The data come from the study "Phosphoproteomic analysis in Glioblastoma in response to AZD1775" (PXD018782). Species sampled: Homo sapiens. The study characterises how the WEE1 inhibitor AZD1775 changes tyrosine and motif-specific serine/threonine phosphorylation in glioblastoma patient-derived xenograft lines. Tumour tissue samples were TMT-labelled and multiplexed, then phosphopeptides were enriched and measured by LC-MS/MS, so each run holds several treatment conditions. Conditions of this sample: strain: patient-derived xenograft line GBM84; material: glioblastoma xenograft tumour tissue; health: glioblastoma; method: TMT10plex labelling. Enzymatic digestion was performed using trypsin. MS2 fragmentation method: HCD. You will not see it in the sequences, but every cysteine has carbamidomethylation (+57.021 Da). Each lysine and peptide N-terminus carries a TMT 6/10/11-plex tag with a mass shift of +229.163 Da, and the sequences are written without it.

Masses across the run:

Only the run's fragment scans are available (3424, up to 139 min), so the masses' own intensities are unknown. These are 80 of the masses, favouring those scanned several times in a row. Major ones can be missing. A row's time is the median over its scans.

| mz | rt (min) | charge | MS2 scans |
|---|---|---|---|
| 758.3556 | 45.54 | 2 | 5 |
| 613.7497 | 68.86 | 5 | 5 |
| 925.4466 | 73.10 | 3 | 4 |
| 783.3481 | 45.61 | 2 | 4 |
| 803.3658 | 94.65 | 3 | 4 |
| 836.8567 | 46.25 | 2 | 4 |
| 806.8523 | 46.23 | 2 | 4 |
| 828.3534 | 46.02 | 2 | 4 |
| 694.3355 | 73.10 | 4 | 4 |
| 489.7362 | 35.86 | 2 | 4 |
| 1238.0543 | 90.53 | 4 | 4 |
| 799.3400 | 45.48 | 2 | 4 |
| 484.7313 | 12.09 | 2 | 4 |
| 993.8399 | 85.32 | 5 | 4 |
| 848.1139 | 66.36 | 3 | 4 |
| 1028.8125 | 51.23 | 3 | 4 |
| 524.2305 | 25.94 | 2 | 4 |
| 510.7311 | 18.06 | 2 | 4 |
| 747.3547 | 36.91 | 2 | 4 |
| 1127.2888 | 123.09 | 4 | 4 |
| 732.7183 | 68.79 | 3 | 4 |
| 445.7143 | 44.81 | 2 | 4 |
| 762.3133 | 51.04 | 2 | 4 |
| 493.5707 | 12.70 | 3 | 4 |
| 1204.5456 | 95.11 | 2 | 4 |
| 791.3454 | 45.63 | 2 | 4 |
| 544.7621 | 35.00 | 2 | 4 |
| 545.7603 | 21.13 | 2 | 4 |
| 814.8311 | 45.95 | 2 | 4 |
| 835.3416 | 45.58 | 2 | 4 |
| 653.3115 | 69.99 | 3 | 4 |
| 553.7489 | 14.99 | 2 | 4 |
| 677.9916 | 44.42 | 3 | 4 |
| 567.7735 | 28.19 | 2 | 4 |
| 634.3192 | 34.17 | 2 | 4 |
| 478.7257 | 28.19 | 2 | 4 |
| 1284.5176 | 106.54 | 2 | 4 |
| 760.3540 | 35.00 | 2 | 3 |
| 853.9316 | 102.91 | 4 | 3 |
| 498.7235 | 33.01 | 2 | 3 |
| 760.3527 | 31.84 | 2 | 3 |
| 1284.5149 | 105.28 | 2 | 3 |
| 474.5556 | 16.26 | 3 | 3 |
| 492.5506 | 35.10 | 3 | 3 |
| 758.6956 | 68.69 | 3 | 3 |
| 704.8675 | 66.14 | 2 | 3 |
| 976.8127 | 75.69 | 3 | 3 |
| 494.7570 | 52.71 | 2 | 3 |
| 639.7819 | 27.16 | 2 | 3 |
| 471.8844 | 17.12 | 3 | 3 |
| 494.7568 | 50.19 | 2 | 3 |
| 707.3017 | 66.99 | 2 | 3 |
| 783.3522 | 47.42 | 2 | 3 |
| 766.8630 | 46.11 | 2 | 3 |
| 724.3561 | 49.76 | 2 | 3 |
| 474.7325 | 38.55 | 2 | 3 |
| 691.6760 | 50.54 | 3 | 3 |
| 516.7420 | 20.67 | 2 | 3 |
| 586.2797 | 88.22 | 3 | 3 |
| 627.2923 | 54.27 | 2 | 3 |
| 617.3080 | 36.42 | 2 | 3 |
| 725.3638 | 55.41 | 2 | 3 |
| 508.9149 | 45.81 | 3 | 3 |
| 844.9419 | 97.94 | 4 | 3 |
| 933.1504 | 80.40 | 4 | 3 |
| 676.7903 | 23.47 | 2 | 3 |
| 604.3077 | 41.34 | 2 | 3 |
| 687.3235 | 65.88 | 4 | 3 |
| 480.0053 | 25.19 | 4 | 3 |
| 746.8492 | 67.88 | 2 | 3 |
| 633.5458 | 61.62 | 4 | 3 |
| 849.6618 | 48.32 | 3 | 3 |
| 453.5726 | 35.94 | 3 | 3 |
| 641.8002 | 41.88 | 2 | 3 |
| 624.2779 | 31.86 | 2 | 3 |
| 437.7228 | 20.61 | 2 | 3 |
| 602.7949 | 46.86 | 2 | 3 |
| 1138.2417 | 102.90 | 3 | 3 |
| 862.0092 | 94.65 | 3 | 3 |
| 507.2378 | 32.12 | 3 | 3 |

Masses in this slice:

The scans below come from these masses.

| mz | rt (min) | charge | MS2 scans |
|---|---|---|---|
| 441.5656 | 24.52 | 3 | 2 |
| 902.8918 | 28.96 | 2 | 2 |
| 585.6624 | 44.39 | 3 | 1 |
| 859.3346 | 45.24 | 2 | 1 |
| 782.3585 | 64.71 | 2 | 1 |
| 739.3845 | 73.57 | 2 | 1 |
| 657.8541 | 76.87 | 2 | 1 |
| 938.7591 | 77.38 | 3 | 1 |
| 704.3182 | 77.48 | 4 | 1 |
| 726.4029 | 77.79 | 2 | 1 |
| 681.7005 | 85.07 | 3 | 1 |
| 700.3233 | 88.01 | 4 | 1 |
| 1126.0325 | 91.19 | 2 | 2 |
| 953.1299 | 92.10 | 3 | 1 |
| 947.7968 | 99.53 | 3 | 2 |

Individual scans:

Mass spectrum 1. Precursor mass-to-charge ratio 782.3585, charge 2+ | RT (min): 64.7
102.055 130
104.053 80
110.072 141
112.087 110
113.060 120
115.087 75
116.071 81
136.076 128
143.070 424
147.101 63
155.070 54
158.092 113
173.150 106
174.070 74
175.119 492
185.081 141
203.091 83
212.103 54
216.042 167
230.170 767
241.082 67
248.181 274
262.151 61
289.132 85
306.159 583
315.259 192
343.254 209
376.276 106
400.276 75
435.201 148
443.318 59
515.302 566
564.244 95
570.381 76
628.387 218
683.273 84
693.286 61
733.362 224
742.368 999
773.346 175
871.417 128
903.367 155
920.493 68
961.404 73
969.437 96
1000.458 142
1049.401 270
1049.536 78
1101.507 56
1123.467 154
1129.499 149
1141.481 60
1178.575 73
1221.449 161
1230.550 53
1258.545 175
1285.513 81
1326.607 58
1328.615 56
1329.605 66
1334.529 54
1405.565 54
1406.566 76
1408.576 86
Annotated peaks:
175.12,y1
306.16,y2
435.20,y3
564.24,y4
693.29,y5
1049.40,y7
1221.45,y9
343.25,b1
400.28,b2
515.30,b3
628.39,b4
871.42,b5
1000.46,b6
1129.50,b7
1258.55,b8
158.09,y1-NH3
289.13,y2-NH3
315.26,a1
1101.51,a7
1230.55,a8
733.36,parent-H3PO4++
773.35,parent-H2O++
102.06,E immonium
104.05,M immonium
112.09,R-NH3 immonium
136.08,Y immonium
216.04,Y(ph) immonium
230.17,intact tag
Likeliest peptide: LGDLY[Phospho]EEEMR (strong)

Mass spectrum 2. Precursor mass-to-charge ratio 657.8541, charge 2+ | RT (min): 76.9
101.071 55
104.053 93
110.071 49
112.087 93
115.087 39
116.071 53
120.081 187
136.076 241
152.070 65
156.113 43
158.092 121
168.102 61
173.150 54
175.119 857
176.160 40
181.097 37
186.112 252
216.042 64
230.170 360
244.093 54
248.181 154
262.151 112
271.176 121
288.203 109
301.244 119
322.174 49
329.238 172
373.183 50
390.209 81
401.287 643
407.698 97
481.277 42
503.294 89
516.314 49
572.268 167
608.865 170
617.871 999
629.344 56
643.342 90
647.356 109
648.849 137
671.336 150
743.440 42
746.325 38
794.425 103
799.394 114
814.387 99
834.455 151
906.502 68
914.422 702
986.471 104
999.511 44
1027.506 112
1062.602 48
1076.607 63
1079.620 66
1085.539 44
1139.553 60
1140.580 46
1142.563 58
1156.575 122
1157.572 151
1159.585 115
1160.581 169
Annotated peaks:
175.12,y1
288.20,y2
401.29,y3
516.31,y4
743.44,y6
986.47,y7
329.24,b1
572.27,b2
671.34,b3
799.39,b4
914.42,b5
1027.51,b6
1140.58,b7
158.09,y1-NH3
271.18,y2-NH3
301.24,a1
643.34,a3
999.51,a6
608.87,parent-H3PO4++
648.85,parent-H2O++
244.09,int. QD
101.07,Q immonium
112.09,R-NH3 immonium
136.08,Y immonium
216.04,Y(ph) immonium
230.17,intact tag
Likeliest peptide: VY[Phospho]VQDILR (very strong)

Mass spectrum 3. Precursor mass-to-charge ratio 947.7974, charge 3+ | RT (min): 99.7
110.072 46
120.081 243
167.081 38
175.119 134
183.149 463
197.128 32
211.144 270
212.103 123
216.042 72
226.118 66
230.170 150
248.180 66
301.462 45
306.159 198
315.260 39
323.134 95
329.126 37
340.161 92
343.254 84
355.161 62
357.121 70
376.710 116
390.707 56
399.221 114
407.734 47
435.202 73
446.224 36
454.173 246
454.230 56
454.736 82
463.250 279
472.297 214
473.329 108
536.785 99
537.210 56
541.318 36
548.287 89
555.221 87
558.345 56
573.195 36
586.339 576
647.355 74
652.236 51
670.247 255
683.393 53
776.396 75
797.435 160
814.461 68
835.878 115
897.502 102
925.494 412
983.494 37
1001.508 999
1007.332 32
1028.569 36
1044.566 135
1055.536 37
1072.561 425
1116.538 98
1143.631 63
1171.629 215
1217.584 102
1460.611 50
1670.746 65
Annotated peaks:
175.12,y1
306.16,y2
435.20,y3
548.29,y4
647.36,y5
776.40,y6
1001.51,y8
1116.54,y9
1217.58,y10
1460.61,y11
1670.75,y13
835.88,y13++
343.25,b1
472.30,b2
586.34,b3
683.39,b4
797.44,b5
925.49,b6
1072.56,b7
1171.63,b8
983.49,y8-H2O
1055.54,b7-NH3
315.26,a1
558.35,a3
897.50,a6
1044.57,a7
1143.63,a8
183.15,int. PL-CO
197.13,int. VP
211.14,int. PL
212.10,int. NP
226.12,int. PQ
329.13,int. LY[Phospho]-CO
340.16,int. PNQ
355.16,int. PQE
357.12,int. LY[Phospho]
454.17,int. PLY[Phospho]
454.23,int. PQEV
555.22,int. PLY[Phospho]T
573.20,int. LY[Phospho]TD
670.25,int. PLY[Phospho]TD
120.08,F immonium
216.04,Y(ph) immonium
230.17,intact tag
Likeliest peptide: IENPNQFVPLY[Phospho]TDPQEVLEMR (very strong)

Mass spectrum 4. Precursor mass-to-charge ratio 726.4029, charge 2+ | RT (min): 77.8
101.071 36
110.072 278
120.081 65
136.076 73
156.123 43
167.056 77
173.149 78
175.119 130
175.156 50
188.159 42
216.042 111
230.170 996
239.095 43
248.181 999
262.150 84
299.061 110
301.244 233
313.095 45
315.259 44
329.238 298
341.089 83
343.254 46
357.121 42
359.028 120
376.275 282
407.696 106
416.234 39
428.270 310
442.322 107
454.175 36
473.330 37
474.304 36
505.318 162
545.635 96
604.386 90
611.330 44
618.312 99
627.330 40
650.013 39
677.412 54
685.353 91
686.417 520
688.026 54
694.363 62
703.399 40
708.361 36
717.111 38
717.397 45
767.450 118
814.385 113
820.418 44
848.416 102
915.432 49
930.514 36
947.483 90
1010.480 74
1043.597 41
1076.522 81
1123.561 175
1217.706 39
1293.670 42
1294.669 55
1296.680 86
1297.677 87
Annotated peaks:
376.28,y1
505.32,y2
604.39,y3
767.45,y4
1010.48,y5
1123.56,y6
329.24,b1
442.32,b2
685.35,b3
848.42,b4
947.48,b5
1076.52,b6
301.24,a1
820.42,a4
677.41,parent-H3PO4++
717.40,parent-H2O++
136.08,Y immonium
216.04,Y(ph) immonium
230.17,intact tag
Likeliest peptide: VLY[Phospho]YVEK (very strong)

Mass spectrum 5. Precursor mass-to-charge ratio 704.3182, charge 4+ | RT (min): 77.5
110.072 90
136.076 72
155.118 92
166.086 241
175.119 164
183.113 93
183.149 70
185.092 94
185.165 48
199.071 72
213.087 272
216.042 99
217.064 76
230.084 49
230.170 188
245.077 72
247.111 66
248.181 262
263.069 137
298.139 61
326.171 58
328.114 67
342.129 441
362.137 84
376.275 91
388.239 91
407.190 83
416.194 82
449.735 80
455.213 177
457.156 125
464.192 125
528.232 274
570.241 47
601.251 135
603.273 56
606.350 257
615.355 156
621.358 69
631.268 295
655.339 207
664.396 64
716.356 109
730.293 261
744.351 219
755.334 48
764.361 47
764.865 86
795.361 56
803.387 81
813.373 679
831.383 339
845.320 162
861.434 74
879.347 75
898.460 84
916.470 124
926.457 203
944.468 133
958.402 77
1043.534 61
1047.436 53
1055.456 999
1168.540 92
Annotated peaks:
175.12,y1
464.19,y3
601.25,y4
730.29,y5
845.32,y6
958.40,y7
1055.46,y8
528.23,y8++
1168.54,y9
755.33,y12++
388.24,b2
631.27,b3
744.35,b4
831.38,b5
944.47,b6
1043.53,b7
813.37,b5-H2O
926.46,b6-H2O
603.27,a3
716.36,a4
803.39,a5
916.47,a6
185.09,int. DP-CO
213.09,int. DP
245.08,int. DE
247.11,int. VM[Oxidation]
263.07,int. M[Oxidation]D
326.17,int. PLD
328.11,int. DPD
342.13,int. PDE
362.14,int. VM[Oxidation]D
455.21,int. PDEL
457.16,int. DPDE
110.07,H immonium
136.08,Y immonium
216.04,Y(ph) immonium
230.17,intact tag
Likeliest peptide: TGY[Phospho]LSIVM[Oxidation]DPDELPLDEHCER (very strong)

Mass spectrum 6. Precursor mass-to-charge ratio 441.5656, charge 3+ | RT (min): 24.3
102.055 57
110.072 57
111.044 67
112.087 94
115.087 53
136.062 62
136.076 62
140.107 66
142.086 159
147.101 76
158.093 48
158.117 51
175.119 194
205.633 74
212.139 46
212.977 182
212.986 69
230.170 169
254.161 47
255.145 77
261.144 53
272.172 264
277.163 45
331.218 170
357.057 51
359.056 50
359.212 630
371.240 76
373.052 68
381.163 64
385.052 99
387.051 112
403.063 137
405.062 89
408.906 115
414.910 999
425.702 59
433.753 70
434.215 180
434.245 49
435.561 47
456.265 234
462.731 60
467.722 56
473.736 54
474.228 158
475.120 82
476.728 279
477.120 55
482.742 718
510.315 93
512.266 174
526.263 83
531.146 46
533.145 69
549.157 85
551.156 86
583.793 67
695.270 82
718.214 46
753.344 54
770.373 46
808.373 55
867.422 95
Annotated peaks:
175.12,y1
272.17,y2
371.24,y3
770.37,y5
867.42,y6
434.22,y6++
482.74,y7++
359.21,b1
456.27,b2
476.73,b5++
526.26,b6++
158.09,y1-NH3
254.16,y2-H2O
255.15,y2-NH3
510.32,y4-NH3
753.34,y5-NH3
425.70,y6-NH3++
474.23,y7-NH3++
467.72,b5-H2O++
331.22,a1
408.91,parent-H3PO4+++
435.56,parent-H2O+++
102.06,E immonium
112.09,R-NH3 immonium
136.08,Y immonium
230.17,intact tag
Likeliest peptide: EPPY[Phospho]RVPR (very strong)

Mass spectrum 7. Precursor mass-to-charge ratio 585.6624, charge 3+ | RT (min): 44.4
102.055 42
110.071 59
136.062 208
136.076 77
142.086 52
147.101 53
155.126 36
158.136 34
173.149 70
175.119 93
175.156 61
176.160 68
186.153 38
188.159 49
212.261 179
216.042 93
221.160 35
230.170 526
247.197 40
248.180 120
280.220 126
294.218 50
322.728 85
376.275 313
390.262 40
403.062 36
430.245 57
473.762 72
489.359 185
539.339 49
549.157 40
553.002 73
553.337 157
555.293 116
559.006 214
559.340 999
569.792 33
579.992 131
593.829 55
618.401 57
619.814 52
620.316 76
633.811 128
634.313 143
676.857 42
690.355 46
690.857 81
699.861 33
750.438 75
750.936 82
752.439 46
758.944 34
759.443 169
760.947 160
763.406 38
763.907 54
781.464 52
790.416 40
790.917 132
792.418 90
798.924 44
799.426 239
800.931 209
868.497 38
Annotated peaks:
376.28,y1
489.36,y2
618.40,y3
781.46,y4
868.50,y5
294.22,b1++
322.73,b2++
633.81,b6++
690.36,b7++
553.00,parent-H3PO4+++
102.06,E immonium
136.08,Y immonium
216.04,Y(ph) immonium
230.17,intact tag
634.31,b6++ isotope
Likeliest peptide: KGY[Phospho]SYELK (very strong)

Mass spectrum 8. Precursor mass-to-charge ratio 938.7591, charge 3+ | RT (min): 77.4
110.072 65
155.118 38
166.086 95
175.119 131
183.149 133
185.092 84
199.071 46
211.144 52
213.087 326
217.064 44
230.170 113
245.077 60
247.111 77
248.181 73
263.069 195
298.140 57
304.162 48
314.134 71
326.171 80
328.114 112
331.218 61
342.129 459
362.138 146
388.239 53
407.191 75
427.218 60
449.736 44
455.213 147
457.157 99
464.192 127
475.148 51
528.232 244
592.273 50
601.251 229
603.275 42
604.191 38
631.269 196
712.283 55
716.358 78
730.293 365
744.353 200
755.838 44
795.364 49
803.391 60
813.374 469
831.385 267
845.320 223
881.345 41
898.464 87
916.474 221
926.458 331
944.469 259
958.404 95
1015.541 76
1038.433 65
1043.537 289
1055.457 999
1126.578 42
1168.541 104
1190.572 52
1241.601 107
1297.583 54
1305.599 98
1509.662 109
The same neutral mass as scan 5, in a different charge state and at about the same time. The peaks in common include scan 5's y3, y4, y5, y6, y7, y8, y8++ and y9.
Annotated peaks:
175.12,y1
304.16,y2
464.19,y3
601.25,y4
730.29,y5
845.32,y6
958.40,y7
1055.46,y8
528.23,y8++
1168.54,y9
1297.58,y10
1509.66,y12
331.22,b1
388.24,b2
631.27,b3
744.35,b4
831.39,b5
944.47,b6
1043.54,b7
1190.57,b8
1305.60,b9
712.28,y5-H2O
1038.43,y8-NH3
813.37,b5-H2O
926.46,b6-H2O
1126.58,b8-CH4SO
1241.60,b9-CH4SO
603.28,a3
716.36,a4
803.39,a5
916.47,a6
1015.54,a7
183.15,int. LP-CO
185.09,int. DP-CO
211.14,int. LP
213.09,int. DP
245.08,int. DE
247.11,int. VM[Oxidation]
263.07,int. M[Oxidation]D
326.17,int. PLD
328.11,int. DPD
342.13,int. PDE
362.14,int. VM[Oxidation]D
455.21,int. PDEL
457.16,int. DPDE
475.15,int. M[Oxidation]DPD
592.27,int. PLDEH
110.07,H immonium
230.17,intact tag
Likeliest peptide: TGY[Phospho]LSIVM[Oxidation]DPDELPLDEHCER (very strong)

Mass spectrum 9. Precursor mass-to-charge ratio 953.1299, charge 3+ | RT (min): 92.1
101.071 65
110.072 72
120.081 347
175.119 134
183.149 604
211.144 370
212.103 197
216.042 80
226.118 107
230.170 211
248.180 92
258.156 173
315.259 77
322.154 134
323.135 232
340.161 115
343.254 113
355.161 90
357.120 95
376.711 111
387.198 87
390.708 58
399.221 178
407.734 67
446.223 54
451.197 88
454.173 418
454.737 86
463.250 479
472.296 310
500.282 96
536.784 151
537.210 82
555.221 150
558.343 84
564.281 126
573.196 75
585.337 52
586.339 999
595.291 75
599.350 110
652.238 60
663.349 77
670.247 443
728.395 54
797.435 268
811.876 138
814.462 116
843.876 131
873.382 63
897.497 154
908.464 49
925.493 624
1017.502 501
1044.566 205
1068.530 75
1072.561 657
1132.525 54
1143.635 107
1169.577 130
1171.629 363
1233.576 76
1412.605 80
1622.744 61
Relative to scan 3, the neutral mass is about 16.00 Da heavier. Recurring here: that scan's b1, b2, b3, b5, b6, b7, b8 and y1. Shifted by that mass: that scan's y2 to 322.15, y3 to 451.20, y4 to 564.28, y5 to 663.35, y8 to 1017.50.
Annotated peaks:
175.12,y1
322.15,y2
451.20,y3
564.28,y4
663.35,y5
1017.50,y8
1132.53,y9
1233.58,y10
843.88,y13++
343.25,b1
472.30,b2
586.34,b3
797.44,b5
925.49,b6
1072.56,b7
1171.63,b8
258.16,y2-CH4SO
387.20,y3-CH4SO
500.28,y4-CH4SO
599.35,y5-CH4SO
728.40,y6-CH4SO
1068.53,y9-CH4SO
1169.58,y10-CH4SO
1412.61,y11-CH4SO
1622.74,y13-CH4SO
811.88,y13-CH4SO++
908.46,b6-NH3
315.26,a1
558.34,a3
897.50,a6
1044.57,a7
1143.64,a8
183.15,int. PL-CO
211.14,int. PL
212.10,int. NP
226.12,int. PQ
340.16,int. PNQ
355.16,int. PQE
357.12,int. LY[Phospho]
454.17,int. PLY[Phospho]
555.22,int. PLY[Phospho]T
573.20,int. LY[Phospho]TD
670.25,int. PLY[Phospho]TD
101.07,Q immonium
120.08,F immonium
216.04,Y(ph) immonium
230.17,intact tag
Likeliest peptide: IENPNQFVPLY[Phospho]TDPQEVLEM[Oxidation]R (very strong)

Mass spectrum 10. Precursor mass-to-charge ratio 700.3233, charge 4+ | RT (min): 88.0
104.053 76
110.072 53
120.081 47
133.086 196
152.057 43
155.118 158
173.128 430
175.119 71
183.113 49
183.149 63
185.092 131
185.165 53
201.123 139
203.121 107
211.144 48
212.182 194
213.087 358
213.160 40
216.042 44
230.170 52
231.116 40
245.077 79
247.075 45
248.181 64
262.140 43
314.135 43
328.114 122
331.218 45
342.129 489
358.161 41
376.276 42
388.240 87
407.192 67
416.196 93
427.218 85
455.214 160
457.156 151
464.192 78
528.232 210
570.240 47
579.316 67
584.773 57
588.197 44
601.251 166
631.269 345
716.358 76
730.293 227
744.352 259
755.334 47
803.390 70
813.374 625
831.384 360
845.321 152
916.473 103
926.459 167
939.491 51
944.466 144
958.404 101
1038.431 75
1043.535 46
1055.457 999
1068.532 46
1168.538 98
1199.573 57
Relative to scan 5, this peptide measures about 15.98 Da lighter. Shared peaks include scan 5's y4, y5, y6, y7, y8, y8++, y9 and y12++.
Annotated peaks:
175.12,y1
464.19,y3
601.25,y4
730.29,y5
845.32,y6
958.40,y7
1055.46,y8
528.23,y8++
1168.54,y9
584.77,y9++
755.33,y12++
331.22,b1
388.24,b2
631.27,b3
744.35,b4
831.38,b5
944.47,b6
1043.54,b7
1038.43,y8-NH3
813.37,b5-H2O
926.46,b6-H2O
716.36,a4
803.39,a5
916.47,a6
173.13,int. LS-CO
183.11,int. LS-H2O
183.15,int. LP-CO
185.09,int. DP-CO
185.17,int. IV-CO
201.12,int. LS
203.12,int. VM-CO
211.14,int. LP
213.09,int. DP
213.16,int. IV
231.12,int. VM
245.08,int. DE
247.08,int. MD
328.11,int. DPD
342.13,int. PDE
358.16,int. DEL
455.21,int. PDEL
457.16,int. DPDE
104.05,M immonium
110.07,H immonium
216.04,Y(ph) immonium
230.17,intact tag
Likeliest peptide: TGY[Phospho]LSIVMDPDELPLDEHCER (very strong)

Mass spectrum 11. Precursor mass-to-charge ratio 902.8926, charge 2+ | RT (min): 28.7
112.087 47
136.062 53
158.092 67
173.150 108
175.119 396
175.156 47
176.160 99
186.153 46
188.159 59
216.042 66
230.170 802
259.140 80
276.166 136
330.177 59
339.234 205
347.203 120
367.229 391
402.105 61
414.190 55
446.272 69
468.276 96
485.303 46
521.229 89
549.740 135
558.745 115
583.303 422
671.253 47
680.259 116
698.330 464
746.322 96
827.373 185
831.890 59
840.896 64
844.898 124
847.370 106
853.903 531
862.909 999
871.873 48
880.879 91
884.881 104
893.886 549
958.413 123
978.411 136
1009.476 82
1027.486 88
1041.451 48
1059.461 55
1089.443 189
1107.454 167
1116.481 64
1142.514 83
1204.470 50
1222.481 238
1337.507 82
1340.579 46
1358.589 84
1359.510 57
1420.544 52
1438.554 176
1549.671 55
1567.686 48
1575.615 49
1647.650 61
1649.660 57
Annotated peaks:
175.12,y1
276.17,y2
347.20,y3
446.27,y4
746.32,y6
847.37,y7
978.41,y8
1107.45,y9
1222.48,y10
1337.51,y11
1438.55,y12
367.23,b1
468.28,b2
583.30,b3
698.33,b4
827.37,b5
958.41,b6
1059.46,b7
1116.48,b8
558.75,b8++
1359.51,b9
680.26,b9++
158.09,y1-NH3
259.14,y2-NH3
330.18,y3-NH3
1089.44,y9-H2O
1204.47,y10-H2O
1420.54,y12-H2O
1041.45,b7-H2O
521.23,b7-H2O++
549.74,b8-H2O++
671.25,b9-H2O++
339.23,a1
853.90,parent-H3PO4++
893.89,parent-H2O++
402.11,int. TGY[Phospho]
112.09,R-NH3 immonium
216.04,Y(ph) immonium
230.17,intact tag
Likeliest peptide: HTDDEMTGY[Phospho]VATR (very strong)

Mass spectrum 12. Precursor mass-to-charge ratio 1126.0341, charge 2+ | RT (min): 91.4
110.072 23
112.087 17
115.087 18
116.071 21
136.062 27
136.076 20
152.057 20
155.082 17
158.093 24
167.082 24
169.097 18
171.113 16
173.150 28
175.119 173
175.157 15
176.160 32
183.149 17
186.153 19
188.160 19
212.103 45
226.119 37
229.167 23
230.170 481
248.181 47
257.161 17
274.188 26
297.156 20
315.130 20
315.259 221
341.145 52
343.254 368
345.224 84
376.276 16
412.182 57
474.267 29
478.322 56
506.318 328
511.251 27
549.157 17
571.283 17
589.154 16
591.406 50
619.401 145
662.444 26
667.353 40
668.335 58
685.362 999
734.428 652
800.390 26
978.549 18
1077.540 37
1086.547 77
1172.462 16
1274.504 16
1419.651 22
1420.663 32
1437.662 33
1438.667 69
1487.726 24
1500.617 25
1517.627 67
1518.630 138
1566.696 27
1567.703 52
Annotated peaks:
175.12,y1
274.19,y2
345.22,y3
474.27,y4
685.36,y6
800.39,y7
1172.46,y9
1517.63,y12
343.25,b1
506.32,b2
619.40,b3
734.43,b4
978.55,b6
1566.70,b10
158.09,y1-NH3
257.16,y2-NH3
571.28,y5-NH3
667.35,y6-H2O
668.34,y6-NH3
1500.62,y12-NH3
315.26,a1
478.32,a2
591.41,a3
171.11,int. AV
212.10,int. PN
315.13,int. NEA
341.15,int. PNE
412.18,int. PNEA
511.25,int. PNEAV
589.15,int. TY[Phospho]ED
112.09,R-NH3 immonium
136.08,Y immonium
230.17,intact tag
Likeliest peptide: IYIDPFTY[Phospho]EDPNEAVR (strong)

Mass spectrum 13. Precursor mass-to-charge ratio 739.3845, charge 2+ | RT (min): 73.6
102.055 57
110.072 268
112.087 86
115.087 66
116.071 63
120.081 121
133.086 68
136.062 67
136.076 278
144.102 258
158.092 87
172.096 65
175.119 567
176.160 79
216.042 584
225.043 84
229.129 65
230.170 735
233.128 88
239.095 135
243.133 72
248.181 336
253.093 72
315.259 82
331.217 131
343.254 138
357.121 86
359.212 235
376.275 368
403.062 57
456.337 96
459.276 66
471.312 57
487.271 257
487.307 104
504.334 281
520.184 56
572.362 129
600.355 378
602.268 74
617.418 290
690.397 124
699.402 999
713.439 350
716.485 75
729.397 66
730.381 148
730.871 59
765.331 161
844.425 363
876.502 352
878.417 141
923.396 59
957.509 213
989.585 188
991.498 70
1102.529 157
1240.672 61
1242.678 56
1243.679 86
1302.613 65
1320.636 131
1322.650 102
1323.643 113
Annotated peaks:
175.12,y1
602.27,y4
765.33,y5
878.42,y6
991.50,y7
359.21,b1
487.27,b2
600.36,b3
713.44,b4
876.50,b5
989.59,b6
158.09,y1-NH3
229.13,y2-NH3
1102.53,y8-NH3
331.22,a1
459.28,a2
572.36,a3
690.40,parent-H3PO4++
730.38,parent-H2O++
730.87,parent-NH3++
520.18,int. YLY[Phospho]
102.06,E immonium
112.09,R-NH3 immonium
136.08,Y immonium
216.04,Y(ph) immonium
230.17,intact tag
Likeliest peptide: EQLLYLY[Phospho]AR (very strong)

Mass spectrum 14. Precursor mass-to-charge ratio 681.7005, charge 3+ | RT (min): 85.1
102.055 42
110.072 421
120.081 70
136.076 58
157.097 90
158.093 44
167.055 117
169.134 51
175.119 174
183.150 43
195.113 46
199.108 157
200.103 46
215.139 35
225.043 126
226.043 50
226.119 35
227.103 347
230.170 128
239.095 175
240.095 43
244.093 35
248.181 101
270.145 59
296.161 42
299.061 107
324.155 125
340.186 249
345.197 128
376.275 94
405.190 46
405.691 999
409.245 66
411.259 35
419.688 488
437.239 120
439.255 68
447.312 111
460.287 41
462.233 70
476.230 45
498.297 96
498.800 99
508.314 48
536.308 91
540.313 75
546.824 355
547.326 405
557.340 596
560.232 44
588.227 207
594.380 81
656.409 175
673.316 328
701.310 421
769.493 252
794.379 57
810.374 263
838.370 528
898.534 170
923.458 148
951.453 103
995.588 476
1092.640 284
Annotated peaks:
175.12,y1
460.29,y4
557.34,y5
656.41,y6
769.49,y7
898.53,y8
995.59,y9
498.30,y9++
1092.64,y10
546.82,y10++
345.20,b1
588.23,b2
701.31,b3
838.37,b4
419.69,b4++
951.45,b5
476.23,b5++
158.09,y1-NH3
540.31,y5-NH3
560.23,a2
673.32,a3
810.37,a4
923.46,a5
195.11,int. PP
199.11,int. PE-CO
215.14,int. TL
227.10,int. PE
270.15,int. PAT
324.16,int. PPE
340.19,int. PEI
437.24,int. LPPE
439.26,int. PEIV
536.31,int. PPEIV
102.06,E immonium
110.07,H immonium
136.08,Y immonium
230.17,intact tag
498.80,y9++ isotope
547.33,y10++ isotope
Likeliest peptide: DY[Phospho]LHLPPEIVPATLR (very strong)

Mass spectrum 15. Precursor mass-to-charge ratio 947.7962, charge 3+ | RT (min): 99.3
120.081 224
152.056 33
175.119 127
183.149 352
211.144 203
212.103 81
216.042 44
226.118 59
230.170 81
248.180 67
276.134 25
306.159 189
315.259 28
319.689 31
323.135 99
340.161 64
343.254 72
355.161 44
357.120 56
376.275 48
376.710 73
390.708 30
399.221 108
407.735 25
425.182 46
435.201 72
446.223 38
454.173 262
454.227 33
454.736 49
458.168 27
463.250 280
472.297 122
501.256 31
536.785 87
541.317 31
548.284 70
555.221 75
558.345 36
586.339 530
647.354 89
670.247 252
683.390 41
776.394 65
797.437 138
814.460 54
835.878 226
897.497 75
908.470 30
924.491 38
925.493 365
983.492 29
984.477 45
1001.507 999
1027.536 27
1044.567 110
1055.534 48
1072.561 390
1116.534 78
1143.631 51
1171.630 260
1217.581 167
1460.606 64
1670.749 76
Same precursor as scan 3 and at about the same time. Shared peaks include scan 3's y5, y6, y8, y9, y10, y11, y13 and y13++.
Annotated peaks:
175.12,y1
306.16,y2
435.20,y3
548.28,y4
647.35,y5
776.39,y6
1001.51,y8
501.26,y8++
1116.53,y9
1217.58,y10
1460.61,y11
1670.75,y13
835.88,y13++
343.25,b1
472.30,b2
586.34,b3
683.39,b4
797.44,b5
925.49,b6
1072.56,b7
1171.63,b8
983.49,y8-H2O
984.48,y8-NH3
908.47,b6-NH3
1055.53,b7-NH3
315.26,a1
558.35,a3
897.50,a6
1044.57,a7
1143.63,a8
183.15,int. PL-CO
211.14,int. PL
212.10,int. NP
226.12,int. PQ
276.13,int. QF
340.16,int. PNQ
355.16,int. PQE
357.12,int. LY[Phospho]
454.17,int. PLY[Phospho]
454.23,int. PQEV
458.17,int. LY[Phospho]T
555.22,int. PLY[Phospho]T
670.25,int. PLY[Phospho]TD
120.08,F immonium
216.04,Y(ph) immonium
230.17,intact tag
Likeliest peptide: IENPNQFVPLY[Phospho]TDPQEVLEMR (very strong)

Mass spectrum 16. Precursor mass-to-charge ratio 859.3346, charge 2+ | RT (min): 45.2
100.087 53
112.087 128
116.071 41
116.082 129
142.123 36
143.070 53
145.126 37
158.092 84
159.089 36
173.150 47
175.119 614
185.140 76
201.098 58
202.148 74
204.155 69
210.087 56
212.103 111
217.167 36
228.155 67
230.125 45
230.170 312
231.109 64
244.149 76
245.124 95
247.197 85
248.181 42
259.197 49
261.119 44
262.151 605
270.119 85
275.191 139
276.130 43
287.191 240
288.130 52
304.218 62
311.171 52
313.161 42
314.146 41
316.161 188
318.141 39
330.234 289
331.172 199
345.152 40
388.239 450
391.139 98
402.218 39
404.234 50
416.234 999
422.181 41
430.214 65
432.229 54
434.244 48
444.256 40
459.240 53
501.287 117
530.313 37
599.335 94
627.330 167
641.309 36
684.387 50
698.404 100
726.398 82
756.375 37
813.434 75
Annotated peaks: nothing assigned
Likeliest peptide: unassigned

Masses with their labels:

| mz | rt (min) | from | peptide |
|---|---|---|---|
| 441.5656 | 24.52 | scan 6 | EPPY[Phospho]RVPR |
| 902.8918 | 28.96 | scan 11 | HTDDEMTGY[Phospho]VATR |
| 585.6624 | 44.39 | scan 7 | KGY[Phospho]SYELK |
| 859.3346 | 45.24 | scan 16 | no label |
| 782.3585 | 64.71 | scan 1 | LGDLY[Phospho]EEEMR |
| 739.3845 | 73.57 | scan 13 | EQLLYLY[Phospho]AR |
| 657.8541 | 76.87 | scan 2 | VY[Phospho]VQDILR |
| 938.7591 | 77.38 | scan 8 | TGY[Phospho]LSIVM[Oxidation]DPDELPLDEHCER |
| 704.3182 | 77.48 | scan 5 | TGY[Phospho]LSIVM[Oxidation]DPDELPLDEHCER |
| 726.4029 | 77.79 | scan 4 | VLY[Phospho]YVEK |
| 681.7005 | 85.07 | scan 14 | DY[Phospho]LHLPPEIVPATLR |
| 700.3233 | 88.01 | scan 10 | TGY[Phospho]LSIVMDPDELPLDEHCER |
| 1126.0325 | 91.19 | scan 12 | IYIDPFTY[Phospho]EDPNEAVR |
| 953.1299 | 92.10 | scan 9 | IENPNQFVPLY[Phospho]TDPQEVLEM[Oxidation]R |
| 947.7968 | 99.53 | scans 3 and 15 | IENPNQFVPLY[Phospho]TDPQEVLEMR |